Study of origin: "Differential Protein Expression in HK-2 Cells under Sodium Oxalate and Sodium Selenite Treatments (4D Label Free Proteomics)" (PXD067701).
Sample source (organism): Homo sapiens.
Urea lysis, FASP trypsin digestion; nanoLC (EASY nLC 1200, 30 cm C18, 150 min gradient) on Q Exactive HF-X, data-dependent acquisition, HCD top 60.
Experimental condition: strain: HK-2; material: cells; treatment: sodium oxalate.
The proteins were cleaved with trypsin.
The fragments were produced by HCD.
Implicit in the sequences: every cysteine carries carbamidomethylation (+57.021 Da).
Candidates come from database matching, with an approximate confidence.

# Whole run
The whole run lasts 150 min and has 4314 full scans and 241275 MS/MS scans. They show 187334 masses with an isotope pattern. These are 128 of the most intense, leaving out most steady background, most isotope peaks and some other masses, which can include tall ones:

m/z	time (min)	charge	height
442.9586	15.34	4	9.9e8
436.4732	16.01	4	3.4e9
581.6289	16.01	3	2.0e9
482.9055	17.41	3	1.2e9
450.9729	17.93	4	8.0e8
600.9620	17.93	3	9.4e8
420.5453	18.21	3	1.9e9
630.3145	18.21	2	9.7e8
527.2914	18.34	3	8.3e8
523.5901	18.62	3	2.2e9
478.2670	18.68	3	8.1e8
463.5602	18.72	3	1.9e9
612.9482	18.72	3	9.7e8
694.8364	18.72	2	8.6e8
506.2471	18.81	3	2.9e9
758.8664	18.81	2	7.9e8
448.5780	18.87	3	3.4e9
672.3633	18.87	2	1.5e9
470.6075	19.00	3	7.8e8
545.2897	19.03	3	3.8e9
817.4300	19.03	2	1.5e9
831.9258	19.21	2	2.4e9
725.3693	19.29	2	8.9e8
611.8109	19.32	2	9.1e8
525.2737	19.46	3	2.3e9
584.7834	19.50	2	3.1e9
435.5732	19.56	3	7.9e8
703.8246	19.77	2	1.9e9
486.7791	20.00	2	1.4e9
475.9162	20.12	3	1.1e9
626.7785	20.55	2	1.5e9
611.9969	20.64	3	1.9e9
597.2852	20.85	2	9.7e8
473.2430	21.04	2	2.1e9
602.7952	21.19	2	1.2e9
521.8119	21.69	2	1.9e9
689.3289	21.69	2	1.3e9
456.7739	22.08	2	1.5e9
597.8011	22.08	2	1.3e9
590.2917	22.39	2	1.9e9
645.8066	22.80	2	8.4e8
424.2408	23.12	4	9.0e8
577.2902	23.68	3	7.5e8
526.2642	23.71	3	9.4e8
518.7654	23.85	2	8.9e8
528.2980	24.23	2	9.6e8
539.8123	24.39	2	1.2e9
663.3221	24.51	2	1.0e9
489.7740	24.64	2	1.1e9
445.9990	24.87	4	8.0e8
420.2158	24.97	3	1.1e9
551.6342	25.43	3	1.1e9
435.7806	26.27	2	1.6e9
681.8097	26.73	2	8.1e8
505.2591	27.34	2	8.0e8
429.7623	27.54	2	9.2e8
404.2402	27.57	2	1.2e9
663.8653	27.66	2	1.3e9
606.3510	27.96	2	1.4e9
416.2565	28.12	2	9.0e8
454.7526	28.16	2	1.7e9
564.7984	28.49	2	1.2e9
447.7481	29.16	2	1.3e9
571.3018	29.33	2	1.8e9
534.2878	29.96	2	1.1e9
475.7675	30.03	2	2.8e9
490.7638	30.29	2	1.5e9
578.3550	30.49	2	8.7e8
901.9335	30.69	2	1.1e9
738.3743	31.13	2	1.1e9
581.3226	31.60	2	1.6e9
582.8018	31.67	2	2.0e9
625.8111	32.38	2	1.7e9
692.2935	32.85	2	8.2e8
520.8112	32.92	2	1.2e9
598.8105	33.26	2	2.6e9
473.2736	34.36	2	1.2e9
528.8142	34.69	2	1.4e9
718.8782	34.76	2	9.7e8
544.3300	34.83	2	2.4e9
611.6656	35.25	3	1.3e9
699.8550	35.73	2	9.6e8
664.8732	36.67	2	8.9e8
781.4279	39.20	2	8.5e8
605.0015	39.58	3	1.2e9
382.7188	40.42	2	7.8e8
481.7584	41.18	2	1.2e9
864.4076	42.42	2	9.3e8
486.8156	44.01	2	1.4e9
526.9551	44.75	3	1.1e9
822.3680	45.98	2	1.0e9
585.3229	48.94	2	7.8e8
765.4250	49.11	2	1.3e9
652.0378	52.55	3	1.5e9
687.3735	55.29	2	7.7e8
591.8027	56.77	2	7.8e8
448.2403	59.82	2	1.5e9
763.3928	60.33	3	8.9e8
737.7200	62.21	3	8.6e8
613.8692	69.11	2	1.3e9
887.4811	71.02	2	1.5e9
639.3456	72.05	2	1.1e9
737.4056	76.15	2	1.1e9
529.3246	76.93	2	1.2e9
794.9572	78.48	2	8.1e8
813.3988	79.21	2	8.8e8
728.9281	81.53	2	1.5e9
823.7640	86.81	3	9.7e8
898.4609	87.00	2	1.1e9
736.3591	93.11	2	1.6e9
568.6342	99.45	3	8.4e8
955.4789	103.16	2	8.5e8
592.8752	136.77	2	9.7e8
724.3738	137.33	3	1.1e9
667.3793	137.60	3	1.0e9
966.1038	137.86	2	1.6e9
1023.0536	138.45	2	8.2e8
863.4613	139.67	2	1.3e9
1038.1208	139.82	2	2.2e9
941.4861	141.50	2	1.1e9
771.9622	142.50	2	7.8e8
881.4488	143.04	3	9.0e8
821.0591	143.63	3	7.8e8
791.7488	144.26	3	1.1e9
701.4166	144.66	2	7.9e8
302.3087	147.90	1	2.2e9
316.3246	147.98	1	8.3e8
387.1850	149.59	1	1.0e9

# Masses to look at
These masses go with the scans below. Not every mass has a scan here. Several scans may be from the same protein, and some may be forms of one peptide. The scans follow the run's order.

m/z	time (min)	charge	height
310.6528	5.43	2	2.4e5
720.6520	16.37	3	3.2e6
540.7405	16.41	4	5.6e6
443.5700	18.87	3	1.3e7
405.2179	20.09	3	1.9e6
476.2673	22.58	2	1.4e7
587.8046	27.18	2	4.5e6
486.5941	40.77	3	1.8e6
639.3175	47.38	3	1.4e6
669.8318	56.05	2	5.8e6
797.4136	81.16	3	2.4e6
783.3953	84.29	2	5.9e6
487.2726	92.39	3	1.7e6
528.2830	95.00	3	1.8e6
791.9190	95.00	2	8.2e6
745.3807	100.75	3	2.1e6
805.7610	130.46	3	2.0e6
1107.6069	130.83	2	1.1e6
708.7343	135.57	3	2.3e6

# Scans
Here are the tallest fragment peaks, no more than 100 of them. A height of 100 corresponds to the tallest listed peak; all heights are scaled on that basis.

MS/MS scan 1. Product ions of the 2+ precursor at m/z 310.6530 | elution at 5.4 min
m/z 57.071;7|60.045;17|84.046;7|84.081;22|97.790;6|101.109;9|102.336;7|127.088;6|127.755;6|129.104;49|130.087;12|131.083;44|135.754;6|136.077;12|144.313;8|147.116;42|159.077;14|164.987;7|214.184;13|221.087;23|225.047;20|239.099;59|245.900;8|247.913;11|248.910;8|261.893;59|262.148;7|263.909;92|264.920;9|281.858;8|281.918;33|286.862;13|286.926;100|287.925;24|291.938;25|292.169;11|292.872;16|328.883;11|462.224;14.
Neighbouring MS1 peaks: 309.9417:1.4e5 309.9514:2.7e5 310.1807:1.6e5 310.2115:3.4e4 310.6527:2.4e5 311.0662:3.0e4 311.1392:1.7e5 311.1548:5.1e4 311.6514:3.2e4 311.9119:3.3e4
Sequence: GTSAADV [tentative]
Protein: Phosphatidylinositol transfer protein beta isoform (PITPNB, P48739), if the peptide is right
Peak assignments: y5+ 462.22; b2+ 159.08; a2+ 131.08; imm(S) 60.05

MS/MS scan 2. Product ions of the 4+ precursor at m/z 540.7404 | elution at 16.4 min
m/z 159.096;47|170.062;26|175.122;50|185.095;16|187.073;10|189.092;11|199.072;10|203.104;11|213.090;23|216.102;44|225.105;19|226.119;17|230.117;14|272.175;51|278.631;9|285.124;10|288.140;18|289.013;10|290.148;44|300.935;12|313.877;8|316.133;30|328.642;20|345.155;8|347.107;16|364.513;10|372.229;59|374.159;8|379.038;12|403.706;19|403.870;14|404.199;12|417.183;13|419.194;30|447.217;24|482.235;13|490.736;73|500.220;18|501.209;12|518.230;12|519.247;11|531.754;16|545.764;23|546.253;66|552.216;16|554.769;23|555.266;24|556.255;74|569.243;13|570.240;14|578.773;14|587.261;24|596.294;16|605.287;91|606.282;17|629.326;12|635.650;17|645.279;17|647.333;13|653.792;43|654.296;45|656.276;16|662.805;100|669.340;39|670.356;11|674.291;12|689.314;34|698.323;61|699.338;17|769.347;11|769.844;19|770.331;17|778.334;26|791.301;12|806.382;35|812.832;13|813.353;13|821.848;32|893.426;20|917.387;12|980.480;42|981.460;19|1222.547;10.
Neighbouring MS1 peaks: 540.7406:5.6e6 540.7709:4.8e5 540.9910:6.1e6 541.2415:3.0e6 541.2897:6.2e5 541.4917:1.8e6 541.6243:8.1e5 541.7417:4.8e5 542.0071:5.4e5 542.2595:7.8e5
Sequence: WETTSCADTQSSHLHEDR [confident]
Protein: Tapasin-related protein (TAPBPL, Q9BX59)
Peak assignments: y1+ 175.12; y2+ 290.15; y3+ 419.19; y4+ 556.26; y4++ 278.63; y5+ 669.34; y6+ 806.38; y6++ 403.71; y7+ 893.43; y7++ 447.22; y8+ 980.48; y8++ 490.74; y9++ 554.77; y10++ 605.29; y10+++ 403.87; y11++ 662.81; y12++ 698.32; y13++ 778.33; y14++ 821.85; b2+ 316.13; b3+ 417.18; b4+ 518.23; y9-H2O++ 545.76; y9-NH3++ 546.25; y10-H2O++ 596.29; y11-H2O++ 653.79; y11-NH3++ 654.30; y12-H2O++ 689.31; y13-H2O++ 769.35; y14-H2O++ 812.83; y14-NH3++ 813.35; b4-H2O+ 500.22; b5-H2O+ 587.26; a2+ 288.14; int TT-H2O 185.10; int AD 187.07; int TT 203.10; int QS 216.10; int TQ 230.12; int CAD 347.11; imm(W) 159.10; y9++ iso1 555.27; y13-H2O++ iso1 769.84

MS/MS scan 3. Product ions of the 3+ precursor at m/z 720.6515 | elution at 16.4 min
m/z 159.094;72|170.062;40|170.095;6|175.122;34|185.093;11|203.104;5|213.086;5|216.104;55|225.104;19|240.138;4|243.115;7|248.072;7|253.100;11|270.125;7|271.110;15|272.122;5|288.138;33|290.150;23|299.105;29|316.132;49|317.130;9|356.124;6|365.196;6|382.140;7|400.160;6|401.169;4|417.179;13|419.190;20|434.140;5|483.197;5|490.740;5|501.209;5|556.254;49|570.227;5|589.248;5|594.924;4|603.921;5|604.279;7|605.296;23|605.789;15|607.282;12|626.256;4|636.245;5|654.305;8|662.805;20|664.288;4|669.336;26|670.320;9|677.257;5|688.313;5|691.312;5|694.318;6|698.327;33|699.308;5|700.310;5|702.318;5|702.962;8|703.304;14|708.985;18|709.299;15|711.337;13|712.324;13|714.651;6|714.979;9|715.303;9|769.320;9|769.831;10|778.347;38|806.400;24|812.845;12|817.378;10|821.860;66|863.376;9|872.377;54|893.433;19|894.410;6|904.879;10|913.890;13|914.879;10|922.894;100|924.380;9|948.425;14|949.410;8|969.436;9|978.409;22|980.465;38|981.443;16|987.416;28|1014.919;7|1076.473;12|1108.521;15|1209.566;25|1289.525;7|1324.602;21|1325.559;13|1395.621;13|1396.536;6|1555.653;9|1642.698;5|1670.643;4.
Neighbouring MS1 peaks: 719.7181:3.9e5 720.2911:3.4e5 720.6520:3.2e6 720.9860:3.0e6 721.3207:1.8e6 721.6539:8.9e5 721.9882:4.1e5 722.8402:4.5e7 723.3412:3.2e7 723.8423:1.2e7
The same neutral mass as scan 2, in a different charge state and at about the same time. Recurring here: that scan's y7+, y8+, y8++, y10++, y11++, y12++, y13++ and y14++.
Sequence: WETTSCADTQSSHLHEDR [confident]
Protein: Tapasin-related protein (TAPBPL, Q9BX59)
Peak assignments: y1+ 175.12; y2+ 290.15; y3+ 419.19; y4+ 556.25; y5+ 669.34; y6+ 806.40; y7+ 893.43; y8+ 980.47; y8++ 490.74; y9+ 1108.52; y10+ 1209.57; y10++ 605.30; y11+ 1324.60; y11++ 662.81; y12+ 1395.62; y12++ 698.33; y13+ 1555.65; y13++ 778.35; y14+ 1642.70; y14++ 821.86; y15++ 872.38; y16++ 922.89; y17++ 987.42; b2+ 316.13; b3+ 417.18; y13-H2O++ 769.32; y13-NH3++ 769.83; y14-H2O++ 812.85; y15-H2O++ 863.38; y16-H2O++ 913.89; y17-H2O++ 978.41; a2+ 288.14; prec-H2O+++ 714.65; prec-NH3+++ 714.98; int TT-H2O 185.09; int TT 203.10; int SC 248.07; int HED 382.14; int SCAD 434.14; imm(W) 159.09

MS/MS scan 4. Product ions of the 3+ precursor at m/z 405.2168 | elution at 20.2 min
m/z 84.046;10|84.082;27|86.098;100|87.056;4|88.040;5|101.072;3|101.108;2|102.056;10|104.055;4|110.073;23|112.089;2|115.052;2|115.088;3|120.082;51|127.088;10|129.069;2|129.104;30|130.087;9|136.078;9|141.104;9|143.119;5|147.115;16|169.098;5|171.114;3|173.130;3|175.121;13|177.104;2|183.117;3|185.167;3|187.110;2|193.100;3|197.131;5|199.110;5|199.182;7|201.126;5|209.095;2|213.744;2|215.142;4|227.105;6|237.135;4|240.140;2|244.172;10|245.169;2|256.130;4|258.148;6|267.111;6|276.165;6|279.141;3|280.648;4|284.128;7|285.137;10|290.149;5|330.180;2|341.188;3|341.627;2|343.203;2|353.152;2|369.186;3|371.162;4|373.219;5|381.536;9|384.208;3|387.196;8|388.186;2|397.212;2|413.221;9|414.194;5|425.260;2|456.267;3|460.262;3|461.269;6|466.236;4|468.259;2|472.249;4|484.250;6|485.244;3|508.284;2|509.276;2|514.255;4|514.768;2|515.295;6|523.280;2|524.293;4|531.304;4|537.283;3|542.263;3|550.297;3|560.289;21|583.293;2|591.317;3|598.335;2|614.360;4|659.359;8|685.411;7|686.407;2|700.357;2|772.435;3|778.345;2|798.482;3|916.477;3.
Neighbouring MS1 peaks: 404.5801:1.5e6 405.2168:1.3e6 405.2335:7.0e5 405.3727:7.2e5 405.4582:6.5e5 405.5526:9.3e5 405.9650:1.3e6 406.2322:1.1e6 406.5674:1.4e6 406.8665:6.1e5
Sequence: APEGSLVFHEK [confident]
Protein: Phosphatidylinositol transfer protein beta isoform (PITPNB, P48739)
Peak assignments: y1+ 147.12; y3+ 413.22; y4+ 560.29; y4++ 280.65; y5+ 659.36; y5++ 330.18; y6+ 772.44; y8+ 916.48; y9++ 523.28; y10+++ 381.54; b2+ 169.10; y1-H2O+ 129.10; y1-NH3+ 130.09; y2-H2O+ 258.15; y4-H2O+ 542.26; y9-H2O++ 514.26; y9-NH3++ 514.77; b6-H2O+ 537.28; a2+ 141.10; int SL-CO 173.13; int SL-H2O 183.12; int PE-CO 199.11; int SL 201.13; int PE-H2O 209.10; int PE 227.11; int HE 267.11; int PEG 284.13; int FH 285.14; int PEGS 371.16; int VFH 384.21; imm(E-H2O) 84.05; imm(K-NH3) 84.08; imm(L/I) 86.10; imm(K) 101.11; imm(E) 102.06; imm(H) 110.07; imm(F) 120.08

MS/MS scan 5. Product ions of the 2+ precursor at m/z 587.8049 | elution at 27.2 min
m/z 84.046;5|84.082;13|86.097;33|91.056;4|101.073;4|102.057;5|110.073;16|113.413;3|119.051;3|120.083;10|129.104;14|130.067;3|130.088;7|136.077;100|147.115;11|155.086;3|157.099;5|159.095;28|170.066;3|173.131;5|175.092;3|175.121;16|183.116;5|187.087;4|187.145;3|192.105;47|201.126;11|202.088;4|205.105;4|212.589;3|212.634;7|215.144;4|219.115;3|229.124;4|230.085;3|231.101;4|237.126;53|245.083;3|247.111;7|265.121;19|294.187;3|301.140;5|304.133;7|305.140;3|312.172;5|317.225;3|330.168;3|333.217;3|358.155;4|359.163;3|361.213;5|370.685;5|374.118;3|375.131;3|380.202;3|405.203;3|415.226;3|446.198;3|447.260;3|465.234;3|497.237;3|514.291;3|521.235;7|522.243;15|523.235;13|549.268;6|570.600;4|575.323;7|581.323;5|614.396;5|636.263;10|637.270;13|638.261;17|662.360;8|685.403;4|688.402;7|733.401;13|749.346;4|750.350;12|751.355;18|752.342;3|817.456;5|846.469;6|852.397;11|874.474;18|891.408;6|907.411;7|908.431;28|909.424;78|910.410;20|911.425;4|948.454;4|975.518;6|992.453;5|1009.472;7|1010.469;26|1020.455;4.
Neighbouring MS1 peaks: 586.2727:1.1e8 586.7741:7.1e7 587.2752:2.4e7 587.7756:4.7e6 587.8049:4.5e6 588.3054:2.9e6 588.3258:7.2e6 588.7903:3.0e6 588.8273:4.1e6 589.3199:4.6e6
Sequence: GGWGELQNSVK [fairly confident]
Protein: Leukotriene A-4 hydrolase (LTA4H, P09960)
Peak assignments: y1+ 147.12; y3+ 333.22; y4+ 447.26; y5+ 575.32; y6+ 688.40; y7+ 817.46; y8+ 874.47; b4+ 358.16; y1-H2O+ 129.10; y1-NH3+ 130.09; b9-H2O+ 911.43; b10-H2O+ 1010.47; imm(E-H2O) 84.05; imm(K-NH3) 84.08; imm(L/I) 86.10; imm(Q) 101.07; imm(E) 102.06; imm(W) 159.10

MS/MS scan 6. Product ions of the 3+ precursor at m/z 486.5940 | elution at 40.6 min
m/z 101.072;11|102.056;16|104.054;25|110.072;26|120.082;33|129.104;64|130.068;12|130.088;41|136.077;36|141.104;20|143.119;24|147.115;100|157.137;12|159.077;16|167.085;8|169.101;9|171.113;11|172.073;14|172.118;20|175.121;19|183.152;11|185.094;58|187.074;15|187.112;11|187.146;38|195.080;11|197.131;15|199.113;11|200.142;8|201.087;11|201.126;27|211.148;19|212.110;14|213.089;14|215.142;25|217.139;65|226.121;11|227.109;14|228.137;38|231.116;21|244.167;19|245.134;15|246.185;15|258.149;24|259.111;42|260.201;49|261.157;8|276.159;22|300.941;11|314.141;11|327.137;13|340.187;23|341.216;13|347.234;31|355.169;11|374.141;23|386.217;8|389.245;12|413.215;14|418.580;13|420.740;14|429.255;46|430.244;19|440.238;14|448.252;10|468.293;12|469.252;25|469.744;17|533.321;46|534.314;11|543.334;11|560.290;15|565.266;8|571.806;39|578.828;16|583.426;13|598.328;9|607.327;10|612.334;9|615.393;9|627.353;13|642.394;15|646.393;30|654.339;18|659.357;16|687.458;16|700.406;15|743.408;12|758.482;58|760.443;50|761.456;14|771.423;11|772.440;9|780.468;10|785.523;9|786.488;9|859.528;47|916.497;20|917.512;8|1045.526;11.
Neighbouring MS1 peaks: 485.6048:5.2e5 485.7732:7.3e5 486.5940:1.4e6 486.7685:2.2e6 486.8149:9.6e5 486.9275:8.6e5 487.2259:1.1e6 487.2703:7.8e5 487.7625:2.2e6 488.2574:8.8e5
Compared with scan 4, this peptide measures about 244.13 Da heavier. Recurring here: scan 4's y1+, y3+, y4+, y5+, y6+ and y8+.
Sequence: MIAPEGSLVFHEK [confident]
Protein: Phosphatidylinositol transfer protein beta isoform (PITPNB, P48739)
Peak assignments: y1+ 147.12; y2+ 276.16; y3+ 413.22; y4+ 560.29; y5+ 659.36; y6+ 772.44; y7++ 430.24; y8+ 916.50; y10++ 571.81; y11++ 607.33; b2+ 245.13; b10+ 1045.53; y1-H2O+ 129.10; y1-NH3+ 130.09; y2-H2O+ 258.15; y2-NH3++ 130.07; a2+ 217.14; imm(E) 102.06; imm(M) 104.05; imm(H) 110.07; imm(F) 120.08

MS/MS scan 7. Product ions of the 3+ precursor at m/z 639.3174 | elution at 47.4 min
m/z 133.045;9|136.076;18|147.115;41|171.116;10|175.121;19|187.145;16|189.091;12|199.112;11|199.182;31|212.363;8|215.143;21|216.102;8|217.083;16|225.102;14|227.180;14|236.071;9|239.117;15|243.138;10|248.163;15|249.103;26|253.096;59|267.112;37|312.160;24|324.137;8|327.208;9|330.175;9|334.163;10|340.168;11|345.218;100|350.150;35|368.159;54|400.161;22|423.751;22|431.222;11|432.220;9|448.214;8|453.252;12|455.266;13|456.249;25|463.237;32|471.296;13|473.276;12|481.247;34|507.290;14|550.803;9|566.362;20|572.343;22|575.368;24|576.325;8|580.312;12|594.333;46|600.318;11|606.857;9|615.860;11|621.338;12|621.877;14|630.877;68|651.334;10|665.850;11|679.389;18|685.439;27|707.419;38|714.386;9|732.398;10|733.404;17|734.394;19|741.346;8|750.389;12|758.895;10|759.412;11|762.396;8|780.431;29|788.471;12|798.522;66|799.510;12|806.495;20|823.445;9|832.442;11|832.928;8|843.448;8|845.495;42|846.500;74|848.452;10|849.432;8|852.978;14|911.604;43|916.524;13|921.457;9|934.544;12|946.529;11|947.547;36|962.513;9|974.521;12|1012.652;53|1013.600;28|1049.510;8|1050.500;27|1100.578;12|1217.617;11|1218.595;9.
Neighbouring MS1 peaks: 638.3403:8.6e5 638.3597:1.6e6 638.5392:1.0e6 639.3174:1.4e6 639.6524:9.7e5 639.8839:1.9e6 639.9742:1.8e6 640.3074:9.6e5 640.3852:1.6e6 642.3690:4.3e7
Sequence: DHFWLNEGHTVYLER [fairly confident]
Protein: Leukotriene A-4 hydrolase (LTA4H, P09960)
Peak assignments: y1+ 175.12; y4+ 580.31; y5+ 679.39; y6+ 780.43; y8+ 974.52; y10+ 1217.62; y11++ 665.85; y12++ 758.90; b2+ 253.10; b3+ 400.16; y12-NH3++ 750.39; b12-H2O++ 741.35; a2+ 225.10; imm(Y) 136.08

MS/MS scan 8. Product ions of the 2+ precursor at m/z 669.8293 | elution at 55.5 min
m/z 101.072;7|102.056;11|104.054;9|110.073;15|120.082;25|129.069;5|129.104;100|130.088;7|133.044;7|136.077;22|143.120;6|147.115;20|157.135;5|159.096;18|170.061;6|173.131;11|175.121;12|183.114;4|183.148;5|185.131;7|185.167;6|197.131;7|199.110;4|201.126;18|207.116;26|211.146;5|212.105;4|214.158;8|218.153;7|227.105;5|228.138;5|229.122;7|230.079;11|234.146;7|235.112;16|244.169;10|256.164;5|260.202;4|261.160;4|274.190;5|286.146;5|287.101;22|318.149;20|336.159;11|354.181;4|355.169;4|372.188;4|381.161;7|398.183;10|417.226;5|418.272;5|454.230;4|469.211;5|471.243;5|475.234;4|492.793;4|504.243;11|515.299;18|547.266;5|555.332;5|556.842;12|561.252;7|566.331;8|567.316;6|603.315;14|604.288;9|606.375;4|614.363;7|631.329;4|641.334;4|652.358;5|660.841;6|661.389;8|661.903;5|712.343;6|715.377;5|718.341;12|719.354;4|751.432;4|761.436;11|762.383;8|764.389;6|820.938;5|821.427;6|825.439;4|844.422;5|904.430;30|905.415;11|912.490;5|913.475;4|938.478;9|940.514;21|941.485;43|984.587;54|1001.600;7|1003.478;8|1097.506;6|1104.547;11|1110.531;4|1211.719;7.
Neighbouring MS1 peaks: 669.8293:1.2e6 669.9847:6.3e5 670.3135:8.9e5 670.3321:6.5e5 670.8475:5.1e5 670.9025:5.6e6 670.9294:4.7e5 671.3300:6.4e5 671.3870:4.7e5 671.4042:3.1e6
Sequence: SFTVWDVGGQDK [confident]
Protein: ADP-ribosylation factor 1 (ARF1, P84077) (or a close relative)
Peak assignments: y1+ 147.12; y5+ 504.24; y6+ 603.32; y7+ 718.34; y8+ 904.43; y9+ 1003.48; y10+ 1104.55; b2+ 235.11; b3+ 336.16; y1-H2O+ 129.10; y1-NH3+ 130.09; y3-H2O+ 372.19; b3-H2O+ 318.15; a2+ 207.12; imm(Q) 101.07; imm(F) 120.08; imm(W) 159.10

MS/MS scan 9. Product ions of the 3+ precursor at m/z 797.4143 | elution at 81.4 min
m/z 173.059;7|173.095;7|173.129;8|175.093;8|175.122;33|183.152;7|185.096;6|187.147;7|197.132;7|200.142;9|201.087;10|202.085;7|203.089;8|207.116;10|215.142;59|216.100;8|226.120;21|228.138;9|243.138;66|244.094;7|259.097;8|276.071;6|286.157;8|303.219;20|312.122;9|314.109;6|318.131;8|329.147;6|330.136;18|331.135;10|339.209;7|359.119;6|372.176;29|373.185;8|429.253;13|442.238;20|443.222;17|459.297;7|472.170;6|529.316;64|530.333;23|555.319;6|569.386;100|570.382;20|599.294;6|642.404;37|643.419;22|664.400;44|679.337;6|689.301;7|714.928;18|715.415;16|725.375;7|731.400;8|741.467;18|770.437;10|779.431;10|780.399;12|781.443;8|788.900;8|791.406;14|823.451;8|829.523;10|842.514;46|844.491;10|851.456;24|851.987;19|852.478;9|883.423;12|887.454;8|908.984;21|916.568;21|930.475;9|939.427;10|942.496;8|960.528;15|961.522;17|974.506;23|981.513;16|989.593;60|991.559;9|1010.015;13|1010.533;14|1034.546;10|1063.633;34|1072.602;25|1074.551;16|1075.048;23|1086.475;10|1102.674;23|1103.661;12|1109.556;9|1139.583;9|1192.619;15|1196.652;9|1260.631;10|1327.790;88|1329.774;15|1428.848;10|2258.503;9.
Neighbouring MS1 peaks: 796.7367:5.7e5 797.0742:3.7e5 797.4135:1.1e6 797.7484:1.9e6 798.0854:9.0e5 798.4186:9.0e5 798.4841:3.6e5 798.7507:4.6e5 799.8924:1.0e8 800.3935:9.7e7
Sequence: IEEAMDGSETPQLFTVLPEKR [confident]
Protein: Splicing factor 3B subunit 2 (SF3B2, Q13435)
Peak assignments: y1+ 175.12; y2+ 303.22; y4+ 529.32; y5+ 642.40; y6+ 741.47; y7+ 842.51; y8+ 989.59; y9+ 1102.67; y11+ 1327.79; y11++ 664.40; y12+ 1428.85; y12++ 714.93; y13++ 779.43; y15++ 851.46; y16++ 908.98; y17++ 974.51; y18++ 1010.02; y19++ 1074.55; b2+ 243.14; b3+ 372.18; b4+ 443.22; b6+ 689.30; y13-H2O++ 770.44; a2+ 215.14; prec-H2O+++ 791.41; int DG 173.06; int AM-CO 175.09; int AM 203.09; int PQ 226.12; int EE 259.10; int EEA-H2O 312.12; int EEA 330.14; int PQL 339.21; y19++ iso1 1075.05

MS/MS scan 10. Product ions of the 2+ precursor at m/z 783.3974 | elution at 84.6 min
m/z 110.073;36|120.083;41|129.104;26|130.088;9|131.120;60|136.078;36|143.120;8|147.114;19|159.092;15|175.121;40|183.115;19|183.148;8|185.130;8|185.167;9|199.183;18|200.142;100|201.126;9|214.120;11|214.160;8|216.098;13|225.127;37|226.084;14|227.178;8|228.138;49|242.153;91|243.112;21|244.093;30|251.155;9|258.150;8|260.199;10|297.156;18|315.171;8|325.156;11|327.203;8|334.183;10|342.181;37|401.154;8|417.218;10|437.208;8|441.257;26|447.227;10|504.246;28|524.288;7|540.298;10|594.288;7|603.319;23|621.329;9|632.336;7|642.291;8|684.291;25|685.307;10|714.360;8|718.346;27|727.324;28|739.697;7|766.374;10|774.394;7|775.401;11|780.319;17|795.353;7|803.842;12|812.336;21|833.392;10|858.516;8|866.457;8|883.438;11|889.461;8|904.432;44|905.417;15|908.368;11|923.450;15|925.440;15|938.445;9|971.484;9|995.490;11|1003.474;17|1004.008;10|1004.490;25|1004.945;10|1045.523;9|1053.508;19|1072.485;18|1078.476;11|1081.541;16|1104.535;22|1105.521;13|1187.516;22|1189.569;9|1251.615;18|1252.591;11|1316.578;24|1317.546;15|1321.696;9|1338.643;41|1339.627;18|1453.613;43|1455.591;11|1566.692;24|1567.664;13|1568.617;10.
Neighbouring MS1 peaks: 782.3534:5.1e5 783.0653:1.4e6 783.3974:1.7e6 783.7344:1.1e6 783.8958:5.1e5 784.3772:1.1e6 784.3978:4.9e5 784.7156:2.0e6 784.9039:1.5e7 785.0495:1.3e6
Compared with scan 8, this peptide measures about 227.14 Da heavier. Recurring here: that scan's y1+, y5+, y6+, y7+, y8+ and y10+.
Sequence: NISFTVWDVGGQDK [confident]
Protein: ADP-ribosylation factor 1 (ARF1, P84077) (or a close relative)
Peak assignments: y1+ 147.11; y4+ 447.23; y5+ 504.25; y6+ 603.32; y7+ 718.35; y8+ 904.43; y10+ 1104.54; y11+ 1251.62; y12+ 1338.64; b2+ 228.14; b3+ 315.17; y1-H2O+ 129.10; y1-NH3+ 130.09; b3-H2O+ 297.16; b9-NH3+ 1045.52; a2+ 200.14; prec-H2O++ 774.39; int VGG 214.12; int GGQ 243.11; int VGGQ 342.18; imm(F) 120.08; imm(W) 159.09

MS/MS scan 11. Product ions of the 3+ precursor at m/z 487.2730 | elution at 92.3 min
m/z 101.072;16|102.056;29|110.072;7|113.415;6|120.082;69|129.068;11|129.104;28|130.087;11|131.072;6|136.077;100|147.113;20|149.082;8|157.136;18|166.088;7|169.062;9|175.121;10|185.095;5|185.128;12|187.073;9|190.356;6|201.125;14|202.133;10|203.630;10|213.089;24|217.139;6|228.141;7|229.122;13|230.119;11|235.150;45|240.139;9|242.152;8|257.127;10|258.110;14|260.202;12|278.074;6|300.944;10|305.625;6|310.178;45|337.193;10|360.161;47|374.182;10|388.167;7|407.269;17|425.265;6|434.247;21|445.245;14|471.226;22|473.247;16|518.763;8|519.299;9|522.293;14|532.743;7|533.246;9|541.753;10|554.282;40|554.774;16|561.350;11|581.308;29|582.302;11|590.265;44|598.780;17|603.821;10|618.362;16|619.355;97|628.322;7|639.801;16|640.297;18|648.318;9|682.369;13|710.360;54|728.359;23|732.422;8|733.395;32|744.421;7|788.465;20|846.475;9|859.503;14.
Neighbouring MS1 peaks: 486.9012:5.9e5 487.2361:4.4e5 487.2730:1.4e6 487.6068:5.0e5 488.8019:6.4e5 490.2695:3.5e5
Sequence: EKPPFELPDFIK [confident]
Protein: Splicing factor 3B subunit 2 (SF3B2, Q13435)
Peak assignments: y1+ 147.11; y2+ 260.20; y3+ 407.27; y4+ 522.29; y5+ 619.36; y5++ 310.18; y6+ 732.42; b6+ 728.36; y1-H2O+ 129.10; y1-NH3+ 130.09; b2-H2O+ 240.14; b3-H2O+ 337.19; b4-H2O+ 434.25; b5-H2O+ 581.31; b5-NH3+ 582.30; b6-H2O+ 710.36; b9-NH3++ 518.76; a1+ 102.06; int PPFE 471.23; imm(F) 120.08

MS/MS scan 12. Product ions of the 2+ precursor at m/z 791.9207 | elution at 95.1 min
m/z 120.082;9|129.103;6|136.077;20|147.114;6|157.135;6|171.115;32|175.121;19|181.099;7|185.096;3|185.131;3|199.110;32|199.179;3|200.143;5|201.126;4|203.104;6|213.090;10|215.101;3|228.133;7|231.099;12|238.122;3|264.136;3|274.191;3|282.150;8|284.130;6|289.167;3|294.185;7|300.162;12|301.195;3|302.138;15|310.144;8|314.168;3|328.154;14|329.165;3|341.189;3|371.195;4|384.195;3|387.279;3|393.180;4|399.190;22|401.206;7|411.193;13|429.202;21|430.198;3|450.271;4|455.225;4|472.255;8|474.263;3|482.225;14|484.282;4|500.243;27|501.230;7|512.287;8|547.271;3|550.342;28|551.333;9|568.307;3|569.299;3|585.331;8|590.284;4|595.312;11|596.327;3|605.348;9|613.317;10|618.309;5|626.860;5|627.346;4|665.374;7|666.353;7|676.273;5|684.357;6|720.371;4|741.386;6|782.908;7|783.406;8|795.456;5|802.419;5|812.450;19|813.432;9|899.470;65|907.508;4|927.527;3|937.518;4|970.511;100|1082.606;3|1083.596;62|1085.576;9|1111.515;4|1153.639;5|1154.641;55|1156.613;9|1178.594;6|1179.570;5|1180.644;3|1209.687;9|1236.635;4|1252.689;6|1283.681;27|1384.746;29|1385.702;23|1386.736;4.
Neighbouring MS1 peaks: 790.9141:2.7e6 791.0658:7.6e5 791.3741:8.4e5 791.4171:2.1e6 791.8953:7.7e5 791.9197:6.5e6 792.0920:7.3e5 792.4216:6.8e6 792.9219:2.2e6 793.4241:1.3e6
Sequence: TPTEALASFDYIVR [confident]
Protein: Prostaglandin E synthase 2 (PTGES2, Q9H7Z7)
Peak assignments: y1+ 175.12; y2+ 274.19; y3+ 387.28; y4+ 550.34; y5+ 665.37; y6+ 812.45; y7+ 899.47; y8+ 970.51; y9+ 1083.60; y10+ 1154.64; y11+ 1283.68; y12+ 1384.75; y13++ 741.39; b2+ 199.11; b3+ 300.16; b4+ 429.20; b5+ 500.24; b6+ 613.32; b7+ 684.36; y10-NH3++ 569.30; b2-H2O+ 181.10; b3-H2O+ 282.15; b4-H2O+ 411.19; b5-H2O+ 482.23; b6-H2O+ 595.31; b7-H2O+ 666.35; a2+ 171.12; a4+ 401.21; a6+ 585.33; prec-H2O++ 782.91; prec-NH3++ 783.41; int AL-CO 157.14; int AL 185.13; int TE-CO 203.10; int TE-H2O 213.09; int TE 231.10; int TEA-H2O 284.13; int TEA 302.14; int PTE-H2O 310.14; int PTE 328.15; int PTEA 399.19; imm(F) 120.08; imm(Y) 136.08

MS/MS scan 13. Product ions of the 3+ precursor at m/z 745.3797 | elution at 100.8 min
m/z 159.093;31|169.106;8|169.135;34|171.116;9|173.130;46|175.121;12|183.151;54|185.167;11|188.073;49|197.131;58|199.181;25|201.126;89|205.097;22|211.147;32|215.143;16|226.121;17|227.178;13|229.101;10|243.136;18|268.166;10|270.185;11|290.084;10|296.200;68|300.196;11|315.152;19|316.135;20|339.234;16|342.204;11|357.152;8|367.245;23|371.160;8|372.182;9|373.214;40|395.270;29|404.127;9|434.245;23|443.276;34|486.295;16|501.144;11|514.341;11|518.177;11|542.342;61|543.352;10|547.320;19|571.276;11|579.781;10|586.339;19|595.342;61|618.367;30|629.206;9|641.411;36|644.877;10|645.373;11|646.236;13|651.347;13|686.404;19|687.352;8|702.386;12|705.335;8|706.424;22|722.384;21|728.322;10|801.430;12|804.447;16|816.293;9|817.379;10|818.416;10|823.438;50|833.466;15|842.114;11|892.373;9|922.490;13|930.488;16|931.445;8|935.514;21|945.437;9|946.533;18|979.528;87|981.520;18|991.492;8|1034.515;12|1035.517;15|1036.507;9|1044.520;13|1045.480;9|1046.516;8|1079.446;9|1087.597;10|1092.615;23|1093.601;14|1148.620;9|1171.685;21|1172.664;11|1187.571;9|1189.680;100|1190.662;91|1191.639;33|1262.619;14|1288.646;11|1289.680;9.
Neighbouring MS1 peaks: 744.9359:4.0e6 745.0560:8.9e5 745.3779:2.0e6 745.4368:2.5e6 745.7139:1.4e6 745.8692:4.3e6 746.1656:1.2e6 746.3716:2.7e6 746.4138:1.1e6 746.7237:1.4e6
Compared with scan 9, the neutral mass is about 156.10 Da lighter. Recurring here: that scan's b2+ and b3+. Shifted by that mass, divided by the ion's charge: scan 9's y4+ to 373.21 (y3+ here), y5+ to 486.30 (y4+ here), y7+ to 686.40 (y6+ here), y11+ to 1171.69 (y10+ here), y11++ to 586.34 (y10++ here).
Sequence: IEEAMDGSETPQLFTVLPEK [fairly confident]
Protein: Splicing factor 3B subunit 2 (SF3B2, Q13435)
Peak assignments: y3+ 373.21; y4+ 486.30; y6+ 686.40; y7+ 833.47; y10+ 1171.69; y10++ 586.34; b2+ 243.14; b3+ 372.18; a2+ 215.14

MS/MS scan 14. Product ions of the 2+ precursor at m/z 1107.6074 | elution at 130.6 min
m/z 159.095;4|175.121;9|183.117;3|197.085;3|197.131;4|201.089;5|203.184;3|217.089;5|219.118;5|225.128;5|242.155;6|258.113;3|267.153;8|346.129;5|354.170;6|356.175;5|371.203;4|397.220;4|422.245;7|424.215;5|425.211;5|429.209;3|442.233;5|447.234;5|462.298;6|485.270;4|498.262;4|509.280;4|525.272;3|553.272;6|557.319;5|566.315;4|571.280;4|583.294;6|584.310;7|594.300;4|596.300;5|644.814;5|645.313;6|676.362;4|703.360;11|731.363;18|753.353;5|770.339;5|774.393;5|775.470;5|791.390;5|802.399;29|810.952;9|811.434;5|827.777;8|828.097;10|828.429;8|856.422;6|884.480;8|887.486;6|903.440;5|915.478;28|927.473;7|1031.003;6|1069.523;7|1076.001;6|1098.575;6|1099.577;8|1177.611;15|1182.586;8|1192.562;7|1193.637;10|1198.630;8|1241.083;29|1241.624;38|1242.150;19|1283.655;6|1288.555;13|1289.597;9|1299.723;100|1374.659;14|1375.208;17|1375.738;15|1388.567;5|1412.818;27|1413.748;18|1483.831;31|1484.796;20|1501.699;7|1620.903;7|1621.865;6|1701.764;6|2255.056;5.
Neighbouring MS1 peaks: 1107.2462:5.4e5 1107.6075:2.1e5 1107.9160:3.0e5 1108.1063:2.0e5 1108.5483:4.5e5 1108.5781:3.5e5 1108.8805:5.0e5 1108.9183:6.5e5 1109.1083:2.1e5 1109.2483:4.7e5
Sequence: AFLDFHALPYQVVEVNPVR [fairly confident]
Protein: Prostaglandin E synthase 2 (PTGES2, Q9H7Z7)
Peak assignments: y1+ 175.12; y11+ 1299.72; y12+ 1412.82; y13+ 1483.83; y14+ 1620.90; y14++ 810.95; y15++ 884.48; b2+ 219.12; b4+ 447.23; b5+ 594.30; b6+ 731.36; b7+ 802.40; b8+ 915.48; b4-H2O+ 429.21; b13-NH3+ 1484.80; a6+ 703.36; a8+ 887.49; prec-H2O++ 1098.58; int FHA 356.18; int VEVN 442.23

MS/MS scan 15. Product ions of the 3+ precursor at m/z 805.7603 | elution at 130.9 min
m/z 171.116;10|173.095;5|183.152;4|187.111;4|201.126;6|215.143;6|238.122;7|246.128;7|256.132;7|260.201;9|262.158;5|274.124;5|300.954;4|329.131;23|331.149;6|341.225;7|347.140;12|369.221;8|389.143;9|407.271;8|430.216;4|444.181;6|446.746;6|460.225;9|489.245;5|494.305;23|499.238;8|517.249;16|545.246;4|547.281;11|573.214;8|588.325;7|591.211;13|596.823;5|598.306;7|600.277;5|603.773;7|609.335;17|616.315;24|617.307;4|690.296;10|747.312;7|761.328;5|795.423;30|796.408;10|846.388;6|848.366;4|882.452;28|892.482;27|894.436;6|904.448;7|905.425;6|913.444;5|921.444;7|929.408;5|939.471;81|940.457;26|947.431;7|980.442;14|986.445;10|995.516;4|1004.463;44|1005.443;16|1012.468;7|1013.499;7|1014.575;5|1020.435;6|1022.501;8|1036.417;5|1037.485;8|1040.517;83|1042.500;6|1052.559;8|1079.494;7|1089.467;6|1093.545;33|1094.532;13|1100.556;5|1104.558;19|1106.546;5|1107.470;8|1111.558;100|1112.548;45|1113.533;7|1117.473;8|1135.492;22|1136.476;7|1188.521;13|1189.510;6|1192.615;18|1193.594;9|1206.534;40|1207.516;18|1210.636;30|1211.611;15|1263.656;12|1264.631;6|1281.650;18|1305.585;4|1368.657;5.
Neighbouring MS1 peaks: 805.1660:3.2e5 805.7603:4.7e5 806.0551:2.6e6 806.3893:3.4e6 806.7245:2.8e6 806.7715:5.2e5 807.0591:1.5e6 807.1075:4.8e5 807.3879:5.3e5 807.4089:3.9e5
Sequence: LLSYLDVEGNSINMVQMTFLK [fairly confident]
Protein: Collagen alpha-1(XI) chain (COL11A1, P12107)
Peak assignments: y2+ 260.20; y3+ 407.27; y9+ 1111.56; y16++ 913.44; b10+ 1104.56; y9-H2O+ 1093.55; y9-NH3+ 1094.53; y9-H2O++ 547.28; y16-H2O++ 904.45; y18-H2O++ 1042.50
Likely interfering peptide: VSCLGVTDDGMAVATGSWDSFLK, charge 3, m/z 806.06; its peaks: b3+ 347.14; b4+ 460.23; b6+ 616.32; y12+ 1281.65; b13+ 1305.59

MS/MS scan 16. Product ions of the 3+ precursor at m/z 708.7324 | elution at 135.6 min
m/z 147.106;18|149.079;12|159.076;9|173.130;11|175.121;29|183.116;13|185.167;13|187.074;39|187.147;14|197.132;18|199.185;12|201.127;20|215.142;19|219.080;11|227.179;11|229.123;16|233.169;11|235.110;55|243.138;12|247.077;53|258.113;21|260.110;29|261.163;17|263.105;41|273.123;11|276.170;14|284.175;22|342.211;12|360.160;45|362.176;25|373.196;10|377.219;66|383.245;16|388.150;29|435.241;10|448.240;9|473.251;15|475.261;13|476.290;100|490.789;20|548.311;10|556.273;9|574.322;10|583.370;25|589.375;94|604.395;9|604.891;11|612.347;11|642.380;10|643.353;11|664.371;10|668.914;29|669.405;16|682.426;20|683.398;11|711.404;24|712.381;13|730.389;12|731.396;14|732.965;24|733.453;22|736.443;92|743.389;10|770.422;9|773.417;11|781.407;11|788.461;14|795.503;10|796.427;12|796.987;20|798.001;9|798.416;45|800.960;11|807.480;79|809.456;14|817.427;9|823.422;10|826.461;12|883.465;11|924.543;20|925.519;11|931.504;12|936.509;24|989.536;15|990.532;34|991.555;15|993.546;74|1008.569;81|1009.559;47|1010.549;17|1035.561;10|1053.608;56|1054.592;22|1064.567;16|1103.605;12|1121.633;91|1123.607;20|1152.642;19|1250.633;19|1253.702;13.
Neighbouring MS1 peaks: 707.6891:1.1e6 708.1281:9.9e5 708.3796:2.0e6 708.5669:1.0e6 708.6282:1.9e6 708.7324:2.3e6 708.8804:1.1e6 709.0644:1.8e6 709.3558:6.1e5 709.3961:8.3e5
Sequence: MDILLNGNTVEELVTVVHK [fairly confident]
Protein: Translation factor GUF1, mitochondrial (GUF1, Q8N442)
Peak assignments: y2+ 284.18; y3+ 383.25; y5+ 583.37; y6+ 682.43; y7+ 795.50; y8+ 924.54; y9+ 1053.61; y10+ 1152.64; y11+ 1253.70; y15++ 826.46; b2+ 247.08; b3+ 360.16; b4+ 473.25; b18++ 989.54; a2+ 219.08

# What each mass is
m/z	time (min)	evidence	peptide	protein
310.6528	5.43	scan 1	GTSAADV (uncertain)	PITPNB, if the peptide is right
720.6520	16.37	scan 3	WETTSCADTQSSHLHEDR	TAPBPL
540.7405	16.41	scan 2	WETTSCADTQSSHLHEDR	TAPBPL
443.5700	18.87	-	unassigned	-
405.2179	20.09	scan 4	APEGSLVFHEK	PITPNB
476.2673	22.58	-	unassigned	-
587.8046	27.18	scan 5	GGWGELQNSVK	LTA4H
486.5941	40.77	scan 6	MIAPEGSLVFHEK	PITPNB
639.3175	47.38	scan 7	DHFWLNEGHTVYLER	LTA4H
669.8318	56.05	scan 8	SFTVWDVGGQDK	ARF1 (or a close relative)
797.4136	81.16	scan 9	IEEAMDGSETPQLFTVLPEKR	SF3B2
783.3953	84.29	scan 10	NISFTVWDVGGQDK	ARF1 (or a close relative)
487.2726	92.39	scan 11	EKPPFELPDFIK	SF3B2
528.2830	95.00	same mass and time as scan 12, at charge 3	TPTEALASFDYIVR	PTGES2
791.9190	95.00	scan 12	TPTEALASFDYIVR	PTGES2
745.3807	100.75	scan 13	IEEAMDGSETPQLFTVLPEK	SF3B2
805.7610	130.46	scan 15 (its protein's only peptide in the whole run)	LLSYLDVEGNSINMVQMTFLK	COL11A1 (rests on one peptide)
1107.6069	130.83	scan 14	AFLDFHALPYQVVEVNPVR	PTGES2
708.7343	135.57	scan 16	MDILLNGNTVEELVTVVHK	GUF1

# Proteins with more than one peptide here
- Scans 4 and 6: 2 peptides of Phosphatidylinositol transfer protein beta isoform (PITPNB, P48739). These scans cover residues 74-86 of its 271 residues. Scan 1 may belong here too.
- Scans 5 and 7: 2 peptides of Leukotriene A-4 hydrolase (LTA4H, P09960). These scans cover residues 313-327 and 345-355 of its 611 residues.
- Scans 8 and 10: 2 peptides of ADP-ribosylation factor 1 (ARF1, P84077). These scans cover residues 60-73 of its 181 residues. Each could also come from a close relative.
- Scans 9, 11 and 13: 3 peptides of Splicing factor 3B subunit 2 (SF3B2, Q13435). These scans cover residues 518-529 and 771-791 of its 895 residues.
- Scans 12 and 14: 2 peptides of Prostaglandin E synthase 2 (PTGES2, Q9H7Z7). These scans cover residues 118-136 and 253-266 of its 377 residues.